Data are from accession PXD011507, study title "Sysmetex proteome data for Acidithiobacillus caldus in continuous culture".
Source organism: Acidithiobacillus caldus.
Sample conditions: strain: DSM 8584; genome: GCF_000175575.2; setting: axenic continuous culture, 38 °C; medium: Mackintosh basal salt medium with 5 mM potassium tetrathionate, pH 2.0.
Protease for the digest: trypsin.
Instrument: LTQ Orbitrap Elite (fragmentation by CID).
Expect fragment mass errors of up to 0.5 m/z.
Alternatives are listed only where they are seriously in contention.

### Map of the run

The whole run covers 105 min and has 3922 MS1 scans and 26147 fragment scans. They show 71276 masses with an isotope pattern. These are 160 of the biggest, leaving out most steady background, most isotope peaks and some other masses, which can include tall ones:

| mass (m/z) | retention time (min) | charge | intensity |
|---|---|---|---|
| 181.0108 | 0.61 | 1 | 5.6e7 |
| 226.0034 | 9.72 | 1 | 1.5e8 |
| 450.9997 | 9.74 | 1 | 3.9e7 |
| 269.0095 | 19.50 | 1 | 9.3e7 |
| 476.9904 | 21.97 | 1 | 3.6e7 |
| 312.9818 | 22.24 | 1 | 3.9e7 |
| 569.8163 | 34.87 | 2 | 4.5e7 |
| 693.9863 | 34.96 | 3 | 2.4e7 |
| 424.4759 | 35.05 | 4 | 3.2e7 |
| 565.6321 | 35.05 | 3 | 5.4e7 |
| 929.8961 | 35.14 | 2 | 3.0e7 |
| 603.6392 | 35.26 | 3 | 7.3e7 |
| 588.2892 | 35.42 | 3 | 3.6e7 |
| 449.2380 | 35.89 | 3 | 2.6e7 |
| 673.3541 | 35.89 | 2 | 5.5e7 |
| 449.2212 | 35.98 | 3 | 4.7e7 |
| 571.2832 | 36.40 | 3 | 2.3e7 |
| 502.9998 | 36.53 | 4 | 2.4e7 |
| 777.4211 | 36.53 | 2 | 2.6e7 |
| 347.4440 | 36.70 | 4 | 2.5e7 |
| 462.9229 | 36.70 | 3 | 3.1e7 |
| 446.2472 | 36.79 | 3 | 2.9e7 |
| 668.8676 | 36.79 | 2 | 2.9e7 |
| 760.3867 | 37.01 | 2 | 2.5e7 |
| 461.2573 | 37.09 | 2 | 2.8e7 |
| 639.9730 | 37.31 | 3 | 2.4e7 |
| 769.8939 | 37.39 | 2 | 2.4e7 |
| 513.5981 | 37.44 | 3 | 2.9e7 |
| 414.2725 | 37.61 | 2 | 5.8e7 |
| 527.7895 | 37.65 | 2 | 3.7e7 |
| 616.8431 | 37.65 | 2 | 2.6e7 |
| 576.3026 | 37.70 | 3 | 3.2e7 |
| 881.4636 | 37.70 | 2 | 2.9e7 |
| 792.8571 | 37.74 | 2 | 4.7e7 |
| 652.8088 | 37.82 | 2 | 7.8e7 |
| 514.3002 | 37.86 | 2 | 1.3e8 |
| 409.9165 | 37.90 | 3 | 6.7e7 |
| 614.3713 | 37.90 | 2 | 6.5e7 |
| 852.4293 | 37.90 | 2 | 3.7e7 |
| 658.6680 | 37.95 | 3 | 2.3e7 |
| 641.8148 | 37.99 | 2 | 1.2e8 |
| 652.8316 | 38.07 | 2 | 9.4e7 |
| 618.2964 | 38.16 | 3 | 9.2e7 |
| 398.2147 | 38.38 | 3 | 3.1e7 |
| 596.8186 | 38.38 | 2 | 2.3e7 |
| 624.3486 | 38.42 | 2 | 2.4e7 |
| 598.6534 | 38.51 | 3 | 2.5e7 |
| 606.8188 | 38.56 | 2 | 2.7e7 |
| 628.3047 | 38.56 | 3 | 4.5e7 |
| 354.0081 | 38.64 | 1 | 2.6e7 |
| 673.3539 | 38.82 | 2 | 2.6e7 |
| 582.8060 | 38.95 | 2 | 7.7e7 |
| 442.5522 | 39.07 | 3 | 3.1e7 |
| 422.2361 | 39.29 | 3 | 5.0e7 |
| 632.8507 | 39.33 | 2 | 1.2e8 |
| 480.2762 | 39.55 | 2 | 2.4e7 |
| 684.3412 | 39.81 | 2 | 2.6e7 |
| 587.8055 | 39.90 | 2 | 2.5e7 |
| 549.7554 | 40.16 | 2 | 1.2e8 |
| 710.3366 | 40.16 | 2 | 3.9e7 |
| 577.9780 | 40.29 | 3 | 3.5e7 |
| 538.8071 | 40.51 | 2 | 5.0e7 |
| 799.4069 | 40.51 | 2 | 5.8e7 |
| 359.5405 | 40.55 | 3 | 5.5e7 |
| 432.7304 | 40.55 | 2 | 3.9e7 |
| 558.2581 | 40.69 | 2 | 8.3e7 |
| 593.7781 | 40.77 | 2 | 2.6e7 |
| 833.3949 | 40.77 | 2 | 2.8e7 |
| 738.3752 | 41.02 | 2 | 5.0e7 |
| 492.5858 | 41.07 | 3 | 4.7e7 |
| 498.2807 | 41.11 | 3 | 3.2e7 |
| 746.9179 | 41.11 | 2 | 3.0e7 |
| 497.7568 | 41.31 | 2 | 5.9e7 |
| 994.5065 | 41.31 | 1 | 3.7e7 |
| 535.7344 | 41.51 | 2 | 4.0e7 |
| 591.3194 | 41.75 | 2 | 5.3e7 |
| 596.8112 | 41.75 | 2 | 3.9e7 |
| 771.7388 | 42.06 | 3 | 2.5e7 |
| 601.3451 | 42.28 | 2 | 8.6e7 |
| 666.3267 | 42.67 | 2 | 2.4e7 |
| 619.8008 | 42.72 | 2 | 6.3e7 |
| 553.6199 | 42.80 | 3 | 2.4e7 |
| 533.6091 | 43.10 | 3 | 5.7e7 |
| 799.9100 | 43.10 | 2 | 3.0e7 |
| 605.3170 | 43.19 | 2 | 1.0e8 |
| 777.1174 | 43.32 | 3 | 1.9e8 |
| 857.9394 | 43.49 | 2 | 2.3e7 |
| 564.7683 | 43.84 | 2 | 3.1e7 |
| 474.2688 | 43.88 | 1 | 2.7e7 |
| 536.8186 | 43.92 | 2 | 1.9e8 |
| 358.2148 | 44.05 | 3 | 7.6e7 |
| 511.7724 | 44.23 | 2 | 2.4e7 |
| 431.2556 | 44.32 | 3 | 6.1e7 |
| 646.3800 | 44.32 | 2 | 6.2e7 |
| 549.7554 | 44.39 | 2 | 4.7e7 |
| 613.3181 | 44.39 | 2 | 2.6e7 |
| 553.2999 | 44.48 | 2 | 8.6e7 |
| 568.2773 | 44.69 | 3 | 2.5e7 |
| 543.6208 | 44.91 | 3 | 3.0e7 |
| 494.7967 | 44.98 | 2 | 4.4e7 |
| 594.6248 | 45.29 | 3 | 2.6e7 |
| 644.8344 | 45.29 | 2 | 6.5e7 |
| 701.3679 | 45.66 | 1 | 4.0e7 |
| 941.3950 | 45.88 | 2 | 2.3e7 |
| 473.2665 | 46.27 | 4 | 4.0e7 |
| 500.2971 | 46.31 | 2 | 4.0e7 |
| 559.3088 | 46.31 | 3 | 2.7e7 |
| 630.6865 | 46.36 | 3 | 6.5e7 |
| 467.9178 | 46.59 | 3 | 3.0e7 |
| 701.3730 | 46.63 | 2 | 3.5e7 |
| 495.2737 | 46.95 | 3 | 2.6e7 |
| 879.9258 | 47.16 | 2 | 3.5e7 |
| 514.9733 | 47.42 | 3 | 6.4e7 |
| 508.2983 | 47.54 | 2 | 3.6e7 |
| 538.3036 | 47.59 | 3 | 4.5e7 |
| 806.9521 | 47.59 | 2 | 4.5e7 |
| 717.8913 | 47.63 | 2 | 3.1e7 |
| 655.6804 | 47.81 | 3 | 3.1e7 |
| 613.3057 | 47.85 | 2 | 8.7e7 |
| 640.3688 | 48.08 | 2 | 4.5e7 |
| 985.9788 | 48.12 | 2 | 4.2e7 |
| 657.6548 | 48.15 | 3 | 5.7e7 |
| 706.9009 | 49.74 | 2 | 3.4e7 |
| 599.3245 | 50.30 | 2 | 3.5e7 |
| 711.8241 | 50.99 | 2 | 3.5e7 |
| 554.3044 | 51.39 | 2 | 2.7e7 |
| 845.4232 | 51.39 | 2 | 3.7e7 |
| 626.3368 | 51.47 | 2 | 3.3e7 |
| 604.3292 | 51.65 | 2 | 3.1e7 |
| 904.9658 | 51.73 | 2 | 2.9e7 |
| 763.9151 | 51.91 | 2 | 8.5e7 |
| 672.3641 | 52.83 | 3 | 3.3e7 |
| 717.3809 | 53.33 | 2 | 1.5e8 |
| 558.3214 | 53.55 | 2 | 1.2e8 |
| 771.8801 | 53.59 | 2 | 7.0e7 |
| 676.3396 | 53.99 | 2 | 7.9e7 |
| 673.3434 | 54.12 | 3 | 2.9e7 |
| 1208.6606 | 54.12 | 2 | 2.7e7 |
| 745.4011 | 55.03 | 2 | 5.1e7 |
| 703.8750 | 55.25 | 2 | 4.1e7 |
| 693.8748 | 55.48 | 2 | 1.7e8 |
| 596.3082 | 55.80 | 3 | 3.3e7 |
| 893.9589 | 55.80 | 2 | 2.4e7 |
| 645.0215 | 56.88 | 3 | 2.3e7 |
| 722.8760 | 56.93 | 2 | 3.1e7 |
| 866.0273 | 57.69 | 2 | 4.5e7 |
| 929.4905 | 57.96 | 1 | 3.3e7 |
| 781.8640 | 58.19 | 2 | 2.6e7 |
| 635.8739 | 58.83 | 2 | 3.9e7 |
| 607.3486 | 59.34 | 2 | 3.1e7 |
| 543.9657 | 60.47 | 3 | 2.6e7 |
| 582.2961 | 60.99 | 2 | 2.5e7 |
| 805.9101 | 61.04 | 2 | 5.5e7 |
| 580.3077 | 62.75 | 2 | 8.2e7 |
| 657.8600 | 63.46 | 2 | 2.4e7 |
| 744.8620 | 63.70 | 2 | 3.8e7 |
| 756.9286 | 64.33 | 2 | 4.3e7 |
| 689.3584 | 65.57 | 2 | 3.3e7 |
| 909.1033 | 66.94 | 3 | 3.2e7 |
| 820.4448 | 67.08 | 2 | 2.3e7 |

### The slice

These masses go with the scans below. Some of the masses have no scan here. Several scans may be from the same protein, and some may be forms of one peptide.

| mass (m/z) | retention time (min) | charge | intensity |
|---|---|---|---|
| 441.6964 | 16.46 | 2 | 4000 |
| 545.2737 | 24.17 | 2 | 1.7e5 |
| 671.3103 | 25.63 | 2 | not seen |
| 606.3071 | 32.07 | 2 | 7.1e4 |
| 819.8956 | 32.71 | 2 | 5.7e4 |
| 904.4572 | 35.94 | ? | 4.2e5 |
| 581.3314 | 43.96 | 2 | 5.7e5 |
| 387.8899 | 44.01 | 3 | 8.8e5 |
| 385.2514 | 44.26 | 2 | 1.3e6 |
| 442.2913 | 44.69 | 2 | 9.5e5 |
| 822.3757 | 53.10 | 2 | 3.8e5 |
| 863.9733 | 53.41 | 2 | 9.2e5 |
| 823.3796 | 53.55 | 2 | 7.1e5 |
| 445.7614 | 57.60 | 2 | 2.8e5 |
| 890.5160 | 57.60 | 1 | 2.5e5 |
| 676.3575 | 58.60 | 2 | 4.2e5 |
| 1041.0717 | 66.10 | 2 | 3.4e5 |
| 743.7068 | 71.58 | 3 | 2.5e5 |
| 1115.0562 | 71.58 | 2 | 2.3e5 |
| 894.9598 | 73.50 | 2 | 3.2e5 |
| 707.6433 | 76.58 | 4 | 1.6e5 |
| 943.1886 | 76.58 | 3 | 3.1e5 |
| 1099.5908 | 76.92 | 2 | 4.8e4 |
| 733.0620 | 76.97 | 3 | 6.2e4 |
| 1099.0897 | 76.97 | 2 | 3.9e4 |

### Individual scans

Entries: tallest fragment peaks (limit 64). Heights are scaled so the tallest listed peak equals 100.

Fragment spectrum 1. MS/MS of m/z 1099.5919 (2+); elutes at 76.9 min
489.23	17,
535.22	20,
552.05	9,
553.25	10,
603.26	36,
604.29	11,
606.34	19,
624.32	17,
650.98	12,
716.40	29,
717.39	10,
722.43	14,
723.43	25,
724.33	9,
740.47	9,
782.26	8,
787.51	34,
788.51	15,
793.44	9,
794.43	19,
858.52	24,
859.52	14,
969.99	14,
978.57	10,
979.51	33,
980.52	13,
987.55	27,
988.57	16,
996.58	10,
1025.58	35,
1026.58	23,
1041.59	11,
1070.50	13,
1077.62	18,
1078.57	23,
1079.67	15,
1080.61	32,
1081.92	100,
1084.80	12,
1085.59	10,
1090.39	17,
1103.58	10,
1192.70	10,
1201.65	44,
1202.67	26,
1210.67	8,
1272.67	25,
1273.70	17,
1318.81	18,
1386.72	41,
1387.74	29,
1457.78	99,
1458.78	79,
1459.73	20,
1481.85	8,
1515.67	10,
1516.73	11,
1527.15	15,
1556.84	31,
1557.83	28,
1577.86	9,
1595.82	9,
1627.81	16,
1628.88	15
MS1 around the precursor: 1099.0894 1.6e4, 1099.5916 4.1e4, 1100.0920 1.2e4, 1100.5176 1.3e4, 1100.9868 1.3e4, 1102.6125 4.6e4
Marked peaks: 489.23 y4; 603.26 y5; 716.40 y6; 787.51 y7; 858.52 y8; 987.55 y9; 552.05 y10^2+; 1201.65 y11; 1272.67 y12; 1386.72 y13; 1457.78 y14; 1556.84 y15; 1627.81 y16; 740.47 b7; 996.58 b10; 1210.67 b12; 1481.85 b15; 553.25 b5-17; 624.32 b6-17; 722.43 b7-18; 723.43 b7-17; 793.44 b8-18; 794.43 b8-17; 979.51 b10-17; 1077.62 b11-18; 1078.57 b11-17; 1192.70 b12-18; 1577.86 b16-17; 978.57 b10-18 or y19^2+; 1090.39 parent-18^2+; 604.29 y5 isotope; 717.39 y6 isotope; 724.33 b7-17 isotope; 788.51 y7 isotope; 859.52 y8 isotope; 980.52 b10-17 isotope; 988.57 y9 isotope; 1079.67 b11-17 isotope; 1202.67 y11 isotope; 1273.70 y12 isotope; 1387.74 y13 isotope; 1458.78 y14 isotope; 1557.83 y15 isotope; 1628.88 y16 isotope
Top candidate: QLLNTAVANAVDEAALNWGVK via the M+1 peak, confident, 98%
Protein: Stomatin 2 (BAE27_08335, A0A1E7YMA4)

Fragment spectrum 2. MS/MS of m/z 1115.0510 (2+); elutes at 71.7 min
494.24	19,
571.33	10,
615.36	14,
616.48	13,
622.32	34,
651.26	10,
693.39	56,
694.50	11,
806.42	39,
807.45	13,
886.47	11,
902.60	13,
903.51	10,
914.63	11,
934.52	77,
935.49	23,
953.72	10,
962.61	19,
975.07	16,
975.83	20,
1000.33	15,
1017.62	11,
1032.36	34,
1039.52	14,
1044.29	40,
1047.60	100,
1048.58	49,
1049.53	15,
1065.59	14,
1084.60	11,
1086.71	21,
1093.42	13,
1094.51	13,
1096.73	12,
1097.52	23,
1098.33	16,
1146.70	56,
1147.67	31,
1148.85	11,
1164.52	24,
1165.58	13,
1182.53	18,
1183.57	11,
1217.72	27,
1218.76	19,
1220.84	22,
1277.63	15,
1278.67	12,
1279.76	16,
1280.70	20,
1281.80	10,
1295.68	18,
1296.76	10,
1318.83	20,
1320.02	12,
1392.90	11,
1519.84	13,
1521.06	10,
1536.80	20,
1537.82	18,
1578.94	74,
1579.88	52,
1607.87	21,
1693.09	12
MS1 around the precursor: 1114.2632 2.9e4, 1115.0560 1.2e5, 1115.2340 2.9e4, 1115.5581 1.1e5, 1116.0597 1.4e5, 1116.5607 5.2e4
Marked peaks: 494.24 y4; 622.32 y5; 693.39 y6; 806.42 y7; 934.52 y8; 1047.60 y9; 1146.70 y10; 1217.72 y11; 1318.83 y12; 1578.94 y14; 962.61 y18^2+; 1044.29 y19^2+; 651.26 b7; 1182.53 b12; 1295.68 b13; 1536.80 b15; 1607.87 b16; 1065.59 b11-18; 1164.52 b12-18; 1277.63 b13-18; 1519.84 b15-17; 694.50 y6 isotope; 807.45 y7 isotope; 935.49 y8 isotope; 1048.58 y9 isotope; 1147.67 y10 isotope; 1183.57 b12 isotope; 1218.76 y11 isotope; 1296.76 b13 isotope; 1320.02 y12 isotope; 1537.82 b15 isotope; 1579.88 y14 isotope
Top candidate: AAYGSSNPYTAVIQLAQTSMR, fairly confident, 90%
Protein: Stomatin 2 (BAE27_08335, A0A1E7YMA4)

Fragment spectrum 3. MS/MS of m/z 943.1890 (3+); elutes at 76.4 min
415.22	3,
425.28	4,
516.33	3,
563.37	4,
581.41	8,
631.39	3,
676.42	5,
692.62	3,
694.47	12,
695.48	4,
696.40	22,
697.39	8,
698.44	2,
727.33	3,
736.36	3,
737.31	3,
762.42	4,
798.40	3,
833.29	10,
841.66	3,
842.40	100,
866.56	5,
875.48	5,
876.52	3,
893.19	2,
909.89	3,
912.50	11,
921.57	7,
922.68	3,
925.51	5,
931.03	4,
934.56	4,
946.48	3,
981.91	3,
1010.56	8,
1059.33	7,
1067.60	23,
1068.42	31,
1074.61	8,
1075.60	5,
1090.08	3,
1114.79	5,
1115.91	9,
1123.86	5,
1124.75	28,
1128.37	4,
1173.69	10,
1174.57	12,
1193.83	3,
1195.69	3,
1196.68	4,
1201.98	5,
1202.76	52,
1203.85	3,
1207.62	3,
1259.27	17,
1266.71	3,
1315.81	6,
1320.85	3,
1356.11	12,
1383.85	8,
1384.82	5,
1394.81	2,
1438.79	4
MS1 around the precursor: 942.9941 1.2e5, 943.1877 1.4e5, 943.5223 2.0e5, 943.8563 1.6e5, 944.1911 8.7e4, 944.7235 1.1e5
Marked peaks: 415.22 y3; 696.40 y6; 866.56 y8; 1195.69 y11; 1266.71 y12; 1394.81 y13; 1067.60 y20^2+; 1173.69 y22^2+; 425.28 b4; 694.47 b7; 1207.62 b12; 1320.85 b13; 563.37 b6-18; 676.42 b7-18; 695.48 b7 isotope; 697.39 y6 isotope
Top candidate: TPLLGVIPESEAILQASNQGIPAIHMK, fairly confident, 90%
Protein: Septum site-determining protein MinD (BAE27_15065, A0A1E7YJ21)

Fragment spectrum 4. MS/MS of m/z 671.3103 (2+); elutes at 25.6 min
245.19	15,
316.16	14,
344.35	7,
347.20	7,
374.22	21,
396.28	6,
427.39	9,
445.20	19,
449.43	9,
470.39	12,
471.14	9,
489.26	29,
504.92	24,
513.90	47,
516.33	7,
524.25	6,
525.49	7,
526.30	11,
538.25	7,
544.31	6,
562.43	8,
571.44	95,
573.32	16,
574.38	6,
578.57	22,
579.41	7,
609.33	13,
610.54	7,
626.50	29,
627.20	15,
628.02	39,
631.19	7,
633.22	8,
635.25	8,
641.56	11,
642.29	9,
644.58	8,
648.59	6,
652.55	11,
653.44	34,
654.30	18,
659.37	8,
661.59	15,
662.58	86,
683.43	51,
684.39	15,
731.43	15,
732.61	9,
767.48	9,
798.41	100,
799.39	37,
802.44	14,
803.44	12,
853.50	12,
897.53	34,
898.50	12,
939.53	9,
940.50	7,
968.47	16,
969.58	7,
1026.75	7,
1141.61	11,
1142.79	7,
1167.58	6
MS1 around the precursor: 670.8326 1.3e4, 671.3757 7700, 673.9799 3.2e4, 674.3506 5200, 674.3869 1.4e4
Marked peaks: 374.22 y3; 489.26 y4; 626.50 y5; 683.43 y6; 798.41 y7; 897.53 y8; 449.43 y8^2+; 513.90 y9^2+; 1141.61 y10; 571.44 y10^2+; 628.02 y11^2+; 316.16 b3; 445.20 b4; 544.31 b5; 659.37 b6; 853.50 b8; 968.47 b9; 1167.58 b11; 609.33 y5-17; 562.43 y10-18^2+; 526.30 b5-18; 516.33 a5; 427.39 b8^2+ or b4-18; 662.58 parent-18^2+; 684.39 y6 isotope; 799.39 y7 isotope; 898.50 y8 isotope; 969.58 b9 isotope; 1142.79 y10 isotope
Top candidate: SLDEVDGHDAQR, confident, 99%
Protein: RNA polymerase subunit sigma-70 (BAE27_09155, A0A1E7YM33)

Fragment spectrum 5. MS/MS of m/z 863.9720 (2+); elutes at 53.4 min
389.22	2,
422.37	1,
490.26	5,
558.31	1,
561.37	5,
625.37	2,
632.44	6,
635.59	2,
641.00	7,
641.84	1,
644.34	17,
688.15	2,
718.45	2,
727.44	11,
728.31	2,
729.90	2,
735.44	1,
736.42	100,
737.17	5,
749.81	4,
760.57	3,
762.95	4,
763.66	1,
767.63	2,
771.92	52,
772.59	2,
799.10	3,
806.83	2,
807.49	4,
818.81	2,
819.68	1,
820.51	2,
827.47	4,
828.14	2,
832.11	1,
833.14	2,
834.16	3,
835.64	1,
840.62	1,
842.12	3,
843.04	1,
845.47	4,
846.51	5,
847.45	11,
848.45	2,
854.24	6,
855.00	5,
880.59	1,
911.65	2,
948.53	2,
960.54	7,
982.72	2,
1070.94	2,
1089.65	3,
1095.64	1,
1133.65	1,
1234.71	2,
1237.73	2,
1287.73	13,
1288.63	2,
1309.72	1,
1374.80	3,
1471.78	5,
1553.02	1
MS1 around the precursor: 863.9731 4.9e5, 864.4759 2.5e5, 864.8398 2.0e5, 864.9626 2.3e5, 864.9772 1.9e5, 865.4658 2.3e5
Marked peaks: 490.26 y4; 561.37 y5; 632.44 y6; 760.57 y7; 847.45 y8; 960.54 y9; 1089.65 y10; 1287.73 y12; 644.34 y12^2+; 1374.80 y13; 1471.78 y14; 736.42 y14^2+; 771.92 y15^2+; 807.49 y16^2+; 1095.64 b11; 1237.73 b13; 727.44 y14-18^2+; 762.95 y15-18^2+; 848.45 y8 isotope; 1288.63 y12 isotope
Top candidate: IAAPSPTELSQAATTIR, confident, 99%
Protein: Magnesium transporter (BAE30_14345, A0A1E7YSB9)

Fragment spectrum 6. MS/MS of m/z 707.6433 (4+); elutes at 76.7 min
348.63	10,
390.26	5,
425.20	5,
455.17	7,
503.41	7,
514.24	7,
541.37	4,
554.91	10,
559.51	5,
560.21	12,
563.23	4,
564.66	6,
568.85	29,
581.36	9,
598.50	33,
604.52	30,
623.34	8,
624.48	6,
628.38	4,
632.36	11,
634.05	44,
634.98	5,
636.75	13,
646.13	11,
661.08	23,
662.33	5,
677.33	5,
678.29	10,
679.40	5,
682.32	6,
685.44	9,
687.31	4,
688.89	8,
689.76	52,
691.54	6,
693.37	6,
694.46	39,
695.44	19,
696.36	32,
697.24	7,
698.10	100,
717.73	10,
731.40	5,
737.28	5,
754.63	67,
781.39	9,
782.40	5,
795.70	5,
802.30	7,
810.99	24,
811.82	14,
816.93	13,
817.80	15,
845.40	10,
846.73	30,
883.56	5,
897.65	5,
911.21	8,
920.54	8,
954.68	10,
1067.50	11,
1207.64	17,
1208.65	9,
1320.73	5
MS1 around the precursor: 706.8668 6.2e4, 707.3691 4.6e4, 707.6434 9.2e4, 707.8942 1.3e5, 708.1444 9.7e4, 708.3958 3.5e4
Same neutral mass as scan 3, at another charge and at about the same time. Shared peaks include scan 3's b4, b7, b12, b13, y6 and y20^2+.
Marked peaks: 696.36 y6; 348.63 y6^2+; 554.91 y10^2+; 598.50 y11^2+; 634.05 y12^2+; 698.10 y13^2+; 754.63 y14^2+; 503.41 y14^3+; 810.99 y15^2+; 846.73 y16^2+; 911.21 y17^2+; 954.68 y18^2+; 636.75 y18^3+; 1067.50 y20^2+; 425.20 b4; 581.36 b6; 694.46 b7; 920.54 b9; 568.85 b11^2+; 1207.64 b12; 604.52 b12^2+; 1320.73 b13; 661.08 b13^2+; 717.73 b14^2+; 781.39 b15^2+; 816.93 b16^2+; 678.29 y6-18; 688.89 y13-18^2+; 695.44 b7 isotope; 697.24 y6 isotope; 1208.65 b12 isotope
Top candidate: TPLLGVIPESEAILQASNQGIPAIHMK, confident, 99%
Protein: Septum site-determining protein MinD (BAE27_15065, A0A1E7YJ21)

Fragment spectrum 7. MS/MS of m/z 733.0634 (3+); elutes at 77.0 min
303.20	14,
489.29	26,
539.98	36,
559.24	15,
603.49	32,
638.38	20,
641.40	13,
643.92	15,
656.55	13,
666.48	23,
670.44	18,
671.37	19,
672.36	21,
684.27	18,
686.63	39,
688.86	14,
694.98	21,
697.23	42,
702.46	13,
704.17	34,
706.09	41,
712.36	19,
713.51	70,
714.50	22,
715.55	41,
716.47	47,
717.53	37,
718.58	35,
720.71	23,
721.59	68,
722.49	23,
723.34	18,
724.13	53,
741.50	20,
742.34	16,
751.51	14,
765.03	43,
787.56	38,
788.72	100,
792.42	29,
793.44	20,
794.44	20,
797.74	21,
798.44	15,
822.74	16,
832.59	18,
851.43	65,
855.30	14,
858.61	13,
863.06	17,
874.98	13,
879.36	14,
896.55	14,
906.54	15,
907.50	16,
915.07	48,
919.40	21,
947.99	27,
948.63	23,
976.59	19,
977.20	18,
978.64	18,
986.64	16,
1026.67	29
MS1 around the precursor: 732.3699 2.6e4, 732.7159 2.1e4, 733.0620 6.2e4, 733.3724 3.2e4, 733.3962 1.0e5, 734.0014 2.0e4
Marked peaks: 303.20 y3; 489.29 y4; 603.49 y5; 716.47 y6; 787.56 y7; 858.61 y8; 641.40 b6; 670.44 b13^2+; 706.09 b14^2+; 741.50 b15^2+; 855.30 b17^2+; 947.99 b18^2+; 976.59 b19^2+; 907.50 b9-18; 978.64 y19^2+ or b10-18
Top candidate: QLLNTAVANAVDEAALNWGVK, fairly confident, 90%
Protein: Stomatin 2 (BAE27_08335, A0A1E7YMA4)

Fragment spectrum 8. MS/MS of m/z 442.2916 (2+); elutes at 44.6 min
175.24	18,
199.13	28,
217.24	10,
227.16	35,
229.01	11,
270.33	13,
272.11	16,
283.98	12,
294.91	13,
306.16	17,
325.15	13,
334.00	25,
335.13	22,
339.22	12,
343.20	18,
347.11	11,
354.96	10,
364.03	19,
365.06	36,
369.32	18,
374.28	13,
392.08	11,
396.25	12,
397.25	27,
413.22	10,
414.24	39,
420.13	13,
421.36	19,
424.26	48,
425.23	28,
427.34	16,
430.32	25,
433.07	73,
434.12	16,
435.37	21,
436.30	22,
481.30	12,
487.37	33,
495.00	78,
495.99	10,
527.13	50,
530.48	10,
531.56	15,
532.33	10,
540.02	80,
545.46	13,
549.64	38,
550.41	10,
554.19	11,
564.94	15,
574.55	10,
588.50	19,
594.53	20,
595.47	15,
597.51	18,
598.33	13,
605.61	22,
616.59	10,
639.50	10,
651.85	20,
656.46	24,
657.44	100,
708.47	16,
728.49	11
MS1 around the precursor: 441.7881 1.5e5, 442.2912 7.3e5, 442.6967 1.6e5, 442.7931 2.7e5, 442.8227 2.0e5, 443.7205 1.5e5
Marked peaks: 175.24 y1; 374.28 y3; 487.37 y4; 657.44 y6; 227.16 b2; 397.25 b4; 199.13 a2; 433.07 parent-18^2+
Top candidate: IIGILQAR, tentative, 50%
Protein: Septum site-determining protein MinD (BAE27_15065, A0A1E7YJ21), if the peptide is right

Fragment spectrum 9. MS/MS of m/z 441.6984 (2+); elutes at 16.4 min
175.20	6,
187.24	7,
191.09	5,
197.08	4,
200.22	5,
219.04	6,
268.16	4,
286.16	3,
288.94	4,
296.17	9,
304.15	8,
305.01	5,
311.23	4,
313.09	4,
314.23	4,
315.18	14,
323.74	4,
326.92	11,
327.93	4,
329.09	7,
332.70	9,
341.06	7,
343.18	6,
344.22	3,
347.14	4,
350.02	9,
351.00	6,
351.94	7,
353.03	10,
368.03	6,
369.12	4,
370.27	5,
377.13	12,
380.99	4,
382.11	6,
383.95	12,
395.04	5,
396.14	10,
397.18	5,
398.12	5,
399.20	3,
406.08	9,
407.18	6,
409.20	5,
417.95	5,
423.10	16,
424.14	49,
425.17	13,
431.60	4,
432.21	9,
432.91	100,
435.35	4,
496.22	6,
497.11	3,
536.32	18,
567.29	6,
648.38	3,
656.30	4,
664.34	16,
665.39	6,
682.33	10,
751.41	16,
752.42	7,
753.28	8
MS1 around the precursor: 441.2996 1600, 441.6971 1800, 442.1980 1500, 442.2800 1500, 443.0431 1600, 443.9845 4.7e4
Marked peaks: 175.20 y1; 304.15 y2; 435.35 y3; 536.32 y4; 664.34 y5; 332.70 y5^2+; 751.41 y6; 219.04 b2; 347.14 b3; 286.16 y2-18; 329.09 b3-18; 191.09 a2; 432.91 parent-18^2+; 665.39 y5 isotope; 752.42 y6 isotope
Top candidate: MSQTMER, fairly confident, 85%
Protein: histidine kinase (BAE27_12475, A0A1E7YKD0)

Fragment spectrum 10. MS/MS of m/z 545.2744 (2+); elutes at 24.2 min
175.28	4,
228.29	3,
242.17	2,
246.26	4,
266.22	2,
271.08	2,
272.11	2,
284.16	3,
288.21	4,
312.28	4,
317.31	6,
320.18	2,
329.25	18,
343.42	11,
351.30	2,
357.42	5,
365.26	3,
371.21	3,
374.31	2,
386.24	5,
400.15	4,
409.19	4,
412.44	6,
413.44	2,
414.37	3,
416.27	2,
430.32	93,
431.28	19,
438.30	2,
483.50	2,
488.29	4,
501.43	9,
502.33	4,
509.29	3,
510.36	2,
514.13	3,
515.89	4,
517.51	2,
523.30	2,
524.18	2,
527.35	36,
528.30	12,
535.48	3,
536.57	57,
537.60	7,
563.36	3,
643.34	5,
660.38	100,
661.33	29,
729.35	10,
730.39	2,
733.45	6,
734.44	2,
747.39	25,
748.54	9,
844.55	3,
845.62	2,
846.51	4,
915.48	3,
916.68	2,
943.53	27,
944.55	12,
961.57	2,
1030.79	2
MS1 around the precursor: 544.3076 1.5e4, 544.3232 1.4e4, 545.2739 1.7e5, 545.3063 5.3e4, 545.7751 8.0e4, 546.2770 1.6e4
Marked peaks: 246.26 y2; 343.42 y3; 430.32 y4; 733.45 y7; 357.42 b3; 488.29 b4; 660.38 b6; 747.39 b7; 943.53 b9; 527.35 b5-18; 643.34 b6-17; 729.35 b7-18; 329.25 a3; 536.57 parent-18^2+; 431.28 y4 isotope; 661.33 b6 isotope; 734.44 y7 isotope; 748.54 b7 isotope; 944.55 b9 isotope
Top candidate: RAEMGDSPVK, confident, 99%
Protein: Septum site-determining protein MinD (BAE27_15065, A0A1E7YJ21)

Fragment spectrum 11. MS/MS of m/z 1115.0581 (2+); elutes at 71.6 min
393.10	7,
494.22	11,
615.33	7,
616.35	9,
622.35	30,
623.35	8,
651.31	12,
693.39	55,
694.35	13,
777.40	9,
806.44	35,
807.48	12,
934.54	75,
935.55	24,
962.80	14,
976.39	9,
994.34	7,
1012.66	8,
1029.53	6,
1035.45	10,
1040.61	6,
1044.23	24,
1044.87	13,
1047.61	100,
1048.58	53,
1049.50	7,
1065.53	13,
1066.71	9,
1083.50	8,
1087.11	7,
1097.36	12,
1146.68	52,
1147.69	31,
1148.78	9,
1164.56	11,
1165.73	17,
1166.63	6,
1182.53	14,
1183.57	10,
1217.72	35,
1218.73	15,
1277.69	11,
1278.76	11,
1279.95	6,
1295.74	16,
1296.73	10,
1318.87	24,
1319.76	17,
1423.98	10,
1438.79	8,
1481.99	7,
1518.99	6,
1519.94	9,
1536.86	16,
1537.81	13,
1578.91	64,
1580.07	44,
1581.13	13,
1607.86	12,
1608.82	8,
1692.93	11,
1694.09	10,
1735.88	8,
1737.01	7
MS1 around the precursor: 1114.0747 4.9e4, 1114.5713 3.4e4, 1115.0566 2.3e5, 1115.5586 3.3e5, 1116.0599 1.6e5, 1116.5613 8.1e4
Same precursor as scan 2 and at about the same time. The peaks in common include scan 2's y8, y9, y10, y11, y12, y14, y18^2+ and y19^2+.
Marked peaks: 393.10 y3; 494.22 y4; 622.35 y5; 693.39 y6; 806.44 y7; 934.54 y8; 1047.61 y9; 1146.68 y10; 1217.72 y11; 1318.87 y12; 1481.99 y13; 1578.91 y14; 1692.93 y15; 962.80 y18^2+; 1044.23 y19^2+; 651.31 b7; 1012.66 b10; 1083.50 b11; 1182.53 b12; 1295.74 b13; 1536.86 b15; 1607.86 b16; 1735.88 b17; 1029.53 y9-18; 994.34 b10-18; 1065.53 b11-18; 1164.56 b12-18; 1277.69 b13-18; 1518.99 b15-18; 694.35 y6 isotope; 807.48 y7 isotope; 935.55 y8 isotope; 1048.58 y9 isotope; 1066.71 b11-18 isotope; 1147.69 y10 isotope; 1183.57 b12 isotope; 1218.73 y11 isotope; 1296.73 b13 isotope; 1319.76 y12 isotope; 1537.81 b15 isotope; 1580.07 y14 isotope; 1608.82 b16 isotope; 1694.09 y15 isotope; 1737.01 b17 isotope
Top candidate: AAYGSSNPYTAVIQLAQTSMR, confident, 99%
Protein: Stomatin 2 (BAE27_08335, A0A1E7YMA4)

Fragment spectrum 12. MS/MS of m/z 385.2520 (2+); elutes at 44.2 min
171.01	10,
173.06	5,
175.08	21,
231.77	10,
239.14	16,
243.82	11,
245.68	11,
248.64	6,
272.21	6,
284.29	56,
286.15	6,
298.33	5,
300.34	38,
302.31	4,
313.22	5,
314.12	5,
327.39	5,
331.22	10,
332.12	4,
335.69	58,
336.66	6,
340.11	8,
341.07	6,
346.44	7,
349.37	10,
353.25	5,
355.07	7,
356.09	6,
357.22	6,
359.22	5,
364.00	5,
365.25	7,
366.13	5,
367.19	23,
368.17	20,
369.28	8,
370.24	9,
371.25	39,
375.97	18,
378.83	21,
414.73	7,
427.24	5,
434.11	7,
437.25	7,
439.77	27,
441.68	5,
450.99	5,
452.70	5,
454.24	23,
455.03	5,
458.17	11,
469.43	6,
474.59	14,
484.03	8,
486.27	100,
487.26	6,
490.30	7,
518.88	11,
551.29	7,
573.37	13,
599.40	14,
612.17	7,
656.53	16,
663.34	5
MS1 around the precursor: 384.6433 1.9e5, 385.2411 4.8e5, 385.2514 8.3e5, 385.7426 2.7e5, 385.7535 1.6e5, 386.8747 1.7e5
Marked peaks: 175.08 y1; 486.27 y4; 243.82 y4^2+; 599.40 y5; 300.34 y5^2+; 656.53 y6; 171.01 b2; 284.29 b3; 371.25 y3-18; 487.26 y4 isotope
Top candidate: IGLPTIR, doubtful, 35%
Protein: Globin (BAE27_04670, A0A1E7YPB5), if the peptide is right

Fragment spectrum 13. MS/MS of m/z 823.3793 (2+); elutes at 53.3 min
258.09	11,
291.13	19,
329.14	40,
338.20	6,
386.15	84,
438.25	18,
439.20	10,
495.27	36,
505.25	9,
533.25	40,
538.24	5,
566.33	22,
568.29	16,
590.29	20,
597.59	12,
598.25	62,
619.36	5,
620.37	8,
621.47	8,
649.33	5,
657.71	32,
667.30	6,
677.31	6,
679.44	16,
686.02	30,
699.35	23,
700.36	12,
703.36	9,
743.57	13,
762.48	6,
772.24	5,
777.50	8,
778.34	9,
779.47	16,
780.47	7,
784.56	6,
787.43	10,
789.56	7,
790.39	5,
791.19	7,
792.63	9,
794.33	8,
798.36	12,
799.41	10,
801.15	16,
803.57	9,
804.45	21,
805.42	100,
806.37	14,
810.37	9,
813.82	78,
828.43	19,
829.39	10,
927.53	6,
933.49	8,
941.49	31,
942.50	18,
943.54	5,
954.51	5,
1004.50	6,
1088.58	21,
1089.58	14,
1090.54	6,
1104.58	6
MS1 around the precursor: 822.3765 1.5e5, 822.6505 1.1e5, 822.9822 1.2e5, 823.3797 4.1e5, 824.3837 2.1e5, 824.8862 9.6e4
Marked peaks: 338.20 y2; 568.29 y4; 699.35 y5; 828.43 y6; 941.49 y7; 1088.58 y8; 657.71 y10^2+; 686.02 y11^2+; 743.57 y12^2+; 703.36 b7; 810.37 y6-18; 538.24 b6-18; 798.36 b8-18; 927.53 b9-18; 813.82 parent-18^2+; 700.36 y5 isotope; 829.39 y6 isotope; 942.50 y7 isotope; 1089.58 y8 isotope
Top candidate: TGDGPQFLEMETYR via the M+2 peak, confident, 99%
Protein: Pyruvate dehydrogenase (Acetyl-transferring) E1 component subunit alpha (BAE27_02745, A0A1E7YQ63)

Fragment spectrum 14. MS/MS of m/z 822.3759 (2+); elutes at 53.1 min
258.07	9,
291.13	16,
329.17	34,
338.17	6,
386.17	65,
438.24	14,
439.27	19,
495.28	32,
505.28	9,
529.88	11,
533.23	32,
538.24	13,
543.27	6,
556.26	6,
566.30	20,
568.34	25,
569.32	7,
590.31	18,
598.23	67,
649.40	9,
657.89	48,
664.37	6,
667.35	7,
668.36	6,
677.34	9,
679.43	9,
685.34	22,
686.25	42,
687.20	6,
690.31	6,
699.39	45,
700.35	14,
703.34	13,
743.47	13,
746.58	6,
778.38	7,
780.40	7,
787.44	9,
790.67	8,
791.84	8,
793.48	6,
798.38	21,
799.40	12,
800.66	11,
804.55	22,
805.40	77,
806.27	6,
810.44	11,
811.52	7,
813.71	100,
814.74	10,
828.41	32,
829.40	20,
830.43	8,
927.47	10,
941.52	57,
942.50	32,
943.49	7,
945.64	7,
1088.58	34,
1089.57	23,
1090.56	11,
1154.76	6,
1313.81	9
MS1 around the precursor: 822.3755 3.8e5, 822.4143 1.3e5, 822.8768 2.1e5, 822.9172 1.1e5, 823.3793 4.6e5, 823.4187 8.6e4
Marked peaks: 338.17 y2; 439.27 y3; 568.34 y4; 699.39 y5; 828.41 y6; 941.52 y7; 1088.58 y8; 1313.81 y10; 743.47 y12^2+; 556.26 b6; 703.34 b7; 945.64 b9; 810.44 y6-18; 538.24 b6-18; 685.34 b7-18; 798.38 b8-18; 927.47 b9-18; 686.25 y11^2+ or b7-17; 813.71 parent-18^2+; 569.32 y4 isotope; 700.35 y5 isotope; 811.52 y6-18 isotope; 829.40 y6 isotope; 942.50 y7 isotope; 1089.57 y8 isotope
Top candidate: TGDGPQFLEMETYR, confident, 99%
Protein: Pyruvate dehydrogenase (Acetyl-transferring) E1 component subunit alpha (BAE27_02745, A0A1E7YQ63)

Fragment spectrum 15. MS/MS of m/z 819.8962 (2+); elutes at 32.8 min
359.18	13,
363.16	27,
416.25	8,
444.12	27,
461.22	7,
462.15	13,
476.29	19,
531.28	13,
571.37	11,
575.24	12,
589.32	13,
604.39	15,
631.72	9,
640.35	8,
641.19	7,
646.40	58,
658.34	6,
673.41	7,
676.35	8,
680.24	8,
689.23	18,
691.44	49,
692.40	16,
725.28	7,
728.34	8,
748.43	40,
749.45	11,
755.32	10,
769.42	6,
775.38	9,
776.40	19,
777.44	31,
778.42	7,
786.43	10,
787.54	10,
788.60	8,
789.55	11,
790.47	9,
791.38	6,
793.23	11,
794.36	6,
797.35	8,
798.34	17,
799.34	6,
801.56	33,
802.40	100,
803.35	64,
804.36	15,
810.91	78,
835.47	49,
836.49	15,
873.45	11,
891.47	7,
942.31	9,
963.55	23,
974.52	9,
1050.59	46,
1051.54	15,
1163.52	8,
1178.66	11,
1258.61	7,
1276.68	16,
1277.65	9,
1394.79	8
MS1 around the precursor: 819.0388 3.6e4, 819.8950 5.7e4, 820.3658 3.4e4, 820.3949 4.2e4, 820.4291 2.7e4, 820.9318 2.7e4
Marked peaks: 363.16 y3; 476.29 y4; 604.39 y5; 691.44 y6; 748.43 y7; 835.47 y8; 963.55 y9; 1050.59 y10; 1178.66 y11; 640.35 y12^2+; 1394.79 y13; 461.22 b4; 589.32 b5; 676.35 b6; 891.47 b8; 1163.52 b11; 1276.68 b12; 673.41 y6-18; 571.37 b5-18; 658.34 b6-18; 786.43 b7-18; 873.45 b8-18; 1258.61 b12-18; 776.40 a7; 810.91 parent-18^2+; 692.40 y6 isotope; 749.45 y7 isotope; 836.49 y8 isotope; 1051.54 y10 isotope; 1277.65 b12 isotope
Top candidate: MLDTQSQSGSQLSTR, confident, 99%
Protein: L-ornithine N(alpha)-acyltransferase (BAE27_14605, A0A1E7YJ24)

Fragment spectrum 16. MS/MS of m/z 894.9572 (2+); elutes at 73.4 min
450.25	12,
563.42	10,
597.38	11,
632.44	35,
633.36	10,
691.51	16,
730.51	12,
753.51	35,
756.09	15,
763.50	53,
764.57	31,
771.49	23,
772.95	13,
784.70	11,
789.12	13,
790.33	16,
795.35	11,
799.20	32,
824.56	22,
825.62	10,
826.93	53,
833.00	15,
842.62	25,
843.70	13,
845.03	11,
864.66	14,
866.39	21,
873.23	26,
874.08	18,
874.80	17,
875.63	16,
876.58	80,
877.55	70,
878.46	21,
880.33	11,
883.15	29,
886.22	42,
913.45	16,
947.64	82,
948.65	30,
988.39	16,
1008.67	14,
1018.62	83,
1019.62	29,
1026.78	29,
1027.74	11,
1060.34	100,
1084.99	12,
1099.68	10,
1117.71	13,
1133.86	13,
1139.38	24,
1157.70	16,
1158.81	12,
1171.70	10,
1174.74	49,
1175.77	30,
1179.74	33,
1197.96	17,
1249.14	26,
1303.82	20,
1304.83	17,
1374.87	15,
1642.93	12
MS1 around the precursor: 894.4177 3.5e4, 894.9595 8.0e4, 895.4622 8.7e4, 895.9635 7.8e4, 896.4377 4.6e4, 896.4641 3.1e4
Marked peaks: 632.44 y5; 763.50 y6; 876.58 y7; 947.64 y8; 1018.62 y9; 1117.71 y10; 1174.74 y11; 1303.82 y12; 1374.87 y13; 771.49 b8; 842.62 b9; 913.45 b10; 1026.78 b11; 1157.70 b12; 1642.93 b16; 1099.68 y10-18; 597.38 b6-18; 753.51 b8-18; 824.56 b9-18; 1008.67 b11-18; 886.22 parent-18^2+; 633.36 y5 isotope; 764.57 y6 isotope; 825.62 b9-18 isotope; 843.70 b9 isotope; 948.65 y8 isotope; 1019.62 y9 isotope; 1027.74 b11 isotope; 1158.81 b12 isotope; 1175.77 y11 isotope; 1304.83 y12 isotope
Top candidate: EALTAEGVAAIMDELQK, confident, 99%
Protein: Septum site-determining protein MinD (BAE27_15065, A0A1E7YJ21)

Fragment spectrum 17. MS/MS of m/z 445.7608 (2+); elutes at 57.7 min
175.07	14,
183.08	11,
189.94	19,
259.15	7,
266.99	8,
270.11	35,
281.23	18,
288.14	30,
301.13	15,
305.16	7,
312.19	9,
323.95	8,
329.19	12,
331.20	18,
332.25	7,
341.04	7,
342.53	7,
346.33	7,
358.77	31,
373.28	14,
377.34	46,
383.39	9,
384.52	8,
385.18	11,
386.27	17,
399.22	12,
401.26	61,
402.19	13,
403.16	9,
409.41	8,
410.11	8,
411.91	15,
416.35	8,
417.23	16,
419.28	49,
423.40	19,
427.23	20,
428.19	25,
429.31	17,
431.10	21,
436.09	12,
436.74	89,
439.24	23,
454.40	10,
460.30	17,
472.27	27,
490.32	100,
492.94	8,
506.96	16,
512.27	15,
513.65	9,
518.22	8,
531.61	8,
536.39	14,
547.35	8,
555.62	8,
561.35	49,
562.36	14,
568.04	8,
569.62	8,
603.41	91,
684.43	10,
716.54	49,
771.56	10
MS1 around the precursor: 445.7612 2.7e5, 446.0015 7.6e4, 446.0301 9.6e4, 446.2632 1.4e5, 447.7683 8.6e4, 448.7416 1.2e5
Marked peaks: 419.28 y3; 490.32 y4; 603.41 y5; 716.54 y6; 358.77 y6^2+; 472.27 b5; 373.28 a4; 175.07 b2 or y1; 270.11 b3-18 or y2-18; 288.14 y2 or b3; 401.26 b4 or y3-18; 436.74 parent-18^2+
Top candidate: SSLLAMLR, confident, 99%
Protein: Pyruvate dehydrogenase (Acetyl-transferring) E1 component subunit alpha (BAE27_02745, A0A1E7YQ63)

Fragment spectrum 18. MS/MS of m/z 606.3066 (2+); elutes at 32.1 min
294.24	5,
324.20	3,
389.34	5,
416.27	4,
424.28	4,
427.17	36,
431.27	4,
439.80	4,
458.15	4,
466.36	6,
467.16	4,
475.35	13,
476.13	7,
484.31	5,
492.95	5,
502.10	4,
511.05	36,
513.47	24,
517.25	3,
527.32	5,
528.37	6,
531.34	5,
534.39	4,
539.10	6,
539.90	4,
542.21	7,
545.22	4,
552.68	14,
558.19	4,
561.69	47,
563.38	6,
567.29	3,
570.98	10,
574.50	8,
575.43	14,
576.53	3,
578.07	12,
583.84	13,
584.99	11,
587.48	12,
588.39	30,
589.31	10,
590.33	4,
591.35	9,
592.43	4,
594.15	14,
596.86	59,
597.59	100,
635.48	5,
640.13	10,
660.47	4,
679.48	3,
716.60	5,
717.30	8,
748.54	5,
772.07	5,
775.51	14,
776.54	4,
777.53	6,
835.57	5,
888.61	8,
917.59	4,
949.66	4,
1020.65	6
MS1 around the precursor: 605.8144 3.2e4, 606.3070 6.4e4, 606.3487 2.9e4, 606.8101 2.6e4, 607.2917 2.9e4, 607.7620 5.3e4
Marked peaks: 531.34 y5; 660.47 y6; 775.51 y7; 888.61 y8; 324.20 b3; 427.17 b8^2+; 534.39 b5-18; 835.57 b8-18; 513.47 y9^2+ or y5-18; 597.59 parent-18^2+; 776.54 y7 isotope
Top candidate: EGHLDETALAR, confident, 99%
Protein: Pyruvate dehydrogenase (Acetyl-transferring) E1 component subunit alpha (BAE27_02745, A0A1E7YQ63)

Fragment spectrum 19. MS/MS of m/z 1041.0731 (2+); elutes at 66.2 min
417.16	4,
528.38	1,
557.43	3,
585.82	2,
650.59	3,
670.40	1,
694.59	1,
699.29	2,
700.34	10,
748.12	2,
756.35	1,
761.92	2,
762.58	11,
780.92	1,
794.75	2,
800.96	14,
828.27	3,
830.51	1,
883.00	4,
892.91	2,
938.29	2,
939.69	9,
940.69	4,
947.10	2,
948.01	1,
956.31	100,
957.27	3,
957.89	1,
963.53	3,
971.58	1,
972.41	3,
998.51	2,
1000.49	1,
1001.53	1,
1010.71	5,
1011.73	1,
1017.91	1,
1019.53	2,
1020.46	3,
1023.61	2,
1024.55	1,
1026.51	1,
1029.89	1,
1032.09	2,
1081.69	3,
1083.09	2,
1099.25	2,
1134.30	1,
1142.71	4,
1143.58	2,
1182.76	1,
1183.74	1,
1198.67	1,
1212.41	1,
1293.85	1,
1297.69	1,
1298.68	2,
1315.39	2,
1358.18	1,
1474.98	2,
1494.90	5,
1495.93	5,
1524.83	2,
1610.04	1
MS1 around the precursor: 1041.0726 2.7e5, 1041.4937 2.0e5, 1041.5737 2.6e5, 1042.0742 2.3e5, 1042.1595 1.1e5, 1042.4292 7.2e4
Marked peaks: 557.43 y5; 939.69 y9; 1010.71 y10; 1081.69 y11; 1494.90 y15; 748.12 y15^2+; 956.31 y19^2+; 1142.71 b12; 1524.83 b16; 940.69 y9 isotope; 1011.73 y10 isotope; 1143.58 b12 isotope; 1495.93 y15 isotope
Top candidate: AVPGFDPQSTAAPATLPSLLK, confident, 99%
Protein: L-ornithine N(alpha)-acyltransferase (BAE27_14605, A0A1E7YJ24)

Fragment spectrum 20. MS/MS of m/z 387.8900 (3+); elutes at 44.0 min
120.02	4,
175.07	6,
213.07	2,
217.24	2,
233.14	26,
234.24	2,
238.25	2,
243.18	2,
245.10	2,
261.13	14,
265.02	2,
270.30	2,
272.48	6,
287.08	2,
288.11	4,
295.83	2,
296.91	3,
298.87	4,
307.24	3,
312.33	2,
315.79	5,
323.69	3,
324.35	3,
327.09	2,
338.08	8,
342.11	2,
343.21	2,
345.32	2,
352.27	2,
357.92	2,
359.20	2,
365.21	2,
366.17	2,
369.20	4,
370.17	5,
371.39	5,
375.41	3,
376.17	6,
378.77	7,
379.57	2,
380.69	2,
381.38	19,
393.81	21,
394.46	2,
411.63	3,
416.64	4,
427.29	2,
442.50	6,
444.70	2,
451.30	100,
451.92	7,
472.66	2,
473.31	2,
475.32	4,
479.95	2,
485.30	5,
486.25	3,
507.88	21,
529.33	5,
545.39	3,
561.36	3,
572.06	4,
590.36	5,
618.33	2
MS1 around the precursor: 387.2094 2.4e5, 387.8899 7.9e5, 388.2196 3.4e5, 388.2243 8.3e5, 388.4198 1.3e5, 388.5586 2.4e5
Marked peaks: 475.32 y4; 590.36 y5; 393.81 y7^2+; 451.30 y8^2+; 507.88 y9^2+; 261.13 b2; 376.17 b3; 473.31 b4; 233.14 a2
Top candidate: FLDPVDSLKK, confident, 99%
Protein: L-ornithine N(alpha)-acyltransferase (BAE27_14605, A0A1E7YJ24)

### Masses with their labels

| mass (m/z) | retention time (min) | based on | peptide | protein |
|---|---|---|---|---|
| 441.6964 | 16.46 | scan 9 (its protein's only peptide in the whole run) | MSQTMER | histidine kinase (A0A1E7YKD0) (rests on one peptide) |
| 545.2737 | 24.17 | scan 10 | RAEMGDSPVK | Septum site-determining protein MinD (A0A1E7YJ21) |
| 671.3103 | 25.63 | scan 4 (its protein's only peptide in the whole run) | SLDEVDGHDAQR | RNA polymerase subunit sigma-70 (A0A1E7YM33) (rests on one peptide) |
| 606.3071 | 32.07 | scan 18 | EGHLDETALAR | Pyruvate dehydrogenase (Acetyl-transferring) E1 component subunit alpha (A0A1E7YQ63) |
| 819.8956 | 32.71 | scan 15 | MLDTQSQSGSQLSTR | L-ornithine N(alpha)-acyltransferase (A0A1E7YJ24) |
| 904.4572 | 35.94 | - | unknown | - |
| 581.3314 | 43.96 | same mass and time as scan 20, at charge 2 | FLDPVDSLKK | L-ornithine N(alpha)-acyltransferase (A0A1E7YJ24) |
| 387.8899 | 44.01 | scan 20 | FLDPVDSLKK | L-ornithine N(alpha)-acyltransferase (A0A1E7YJ24) |
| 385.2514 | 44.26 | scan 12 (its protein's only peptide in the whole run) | IGLPTIR (only a guess) | Globin (A0A1E7YPB5), if the peptide is right (rests on one peptide) |
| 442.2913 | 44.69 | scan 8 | IIGILQAR (uncertain) | Septum site-determining protein MinD (A0A1E7YJ21), if the peptide is right |
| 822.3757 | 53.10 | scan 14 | TGDGPQFLEMETYR | Pyruvate dehydrogenase (Acetyl-transferring) E1 component subunit alpha (A0A1E7YQ63) |
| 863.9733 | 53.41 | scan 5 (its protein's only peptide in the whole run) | IAAPSPTELSQAATTIR | Magnesium transporter (A0A1E7YSB9) (rests on one peptide) |
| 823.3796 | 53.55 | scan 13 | TGDGPQFLEMETYR via the M+2 peak | Pyruvate dehydrogenase (Acetyl-transferring) E1 component subunit alpha (A0A1E7YQ63) |
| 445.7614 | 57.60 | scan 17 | SSLLAMLR | Pyruvate dehydrogenase (Acetyl-transferring) E1 component subunit alpha (A0A1E7YQ63) |
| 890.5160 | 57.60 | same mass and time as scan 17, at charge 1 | SSLLAMLR | Pyruvate dehydrogenase (Acetyl-transferring) E1 component subunit alpha (A0A1E7YQ63) |
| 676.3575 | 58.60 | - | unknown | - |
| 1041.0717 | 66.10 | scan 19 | AVPGFDPQSTAAPATLPSLLK | L-ornithine N(alpha)-acyltransferase (A0A1E7YJ24) |
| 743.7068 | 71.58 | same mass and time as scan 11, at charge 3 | AAYGSSNPYTAVIQLAQTSMR | Stomatin 2 (A0A1E7YMA4) |
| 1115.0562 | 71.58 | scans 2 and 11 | AAYGSSNPYTAVIQLAQTSMR | Stomatin 2 (A0A1E7YMA4) |
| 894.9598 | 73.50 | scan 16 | EALTAEGVAAIMDELQK | Septum site-determining protein MinD (A0A1E7YJ21) |
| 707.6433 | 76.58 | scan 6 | TPLLGVIPESEAILQASNQGIPAIHMK | Septum site-determining protein MinD (A0A1E7YJ21) |
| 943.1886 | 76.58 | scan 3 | TPLLGVIPESEAILQASNQGIPAIHMK | Septum site-determining protein MinD (A0A1E7YJ21) |
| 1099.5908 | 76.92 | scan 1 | QLLNTAVANAVDEAALNWGVK via the M+1 peak | Stomatin 2 (A0A1E7YMA4) |
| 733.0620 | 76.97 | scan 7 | QLLNTAVANAVDEAALNWGVK | Stomatin 2 (A0A1E7YMA4) |
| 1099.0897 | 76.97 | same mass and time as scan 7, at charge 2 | QLLNTAVANAVDEAALNWGVK | Stomatin 2 (A0A1E7YMA4) |

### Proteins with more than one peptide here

- Scans 1, 2, 7 and 11: 2 peptides of Stomatin 2 (BAE27_08335, A0A1E7YMA4). These scans cover residues 100-120 and 136-156 of its 314 residues.
- Scans 3, 6, 10 and 16: 3 peptides of Septum site-determining protein MinD (BAE27_15065, A0A1E7YJ21). These scans cover residues 95-111, 165-174 and 204-230 of its 269 residues. Scan 8 may belong here too.
- Scans 13, 14, 17 and 18: 3 peptides of Pyruvate dehydrogenase (Acetyl-transferring) E1 component subunit alpha (BAE27_02745, A0A1E7YQ63). These scans cover residues 4-11, 224-237 and 299-309 of its 355 residues.
- Scans 15, 19 and 20: 3 peptides of L-ornithine N(alpha)-acyltransferase (BAE27_14605, A0A1E7YJ24). These scans cover residues 1-15, 189-209 and 250-259 of its 259 residues.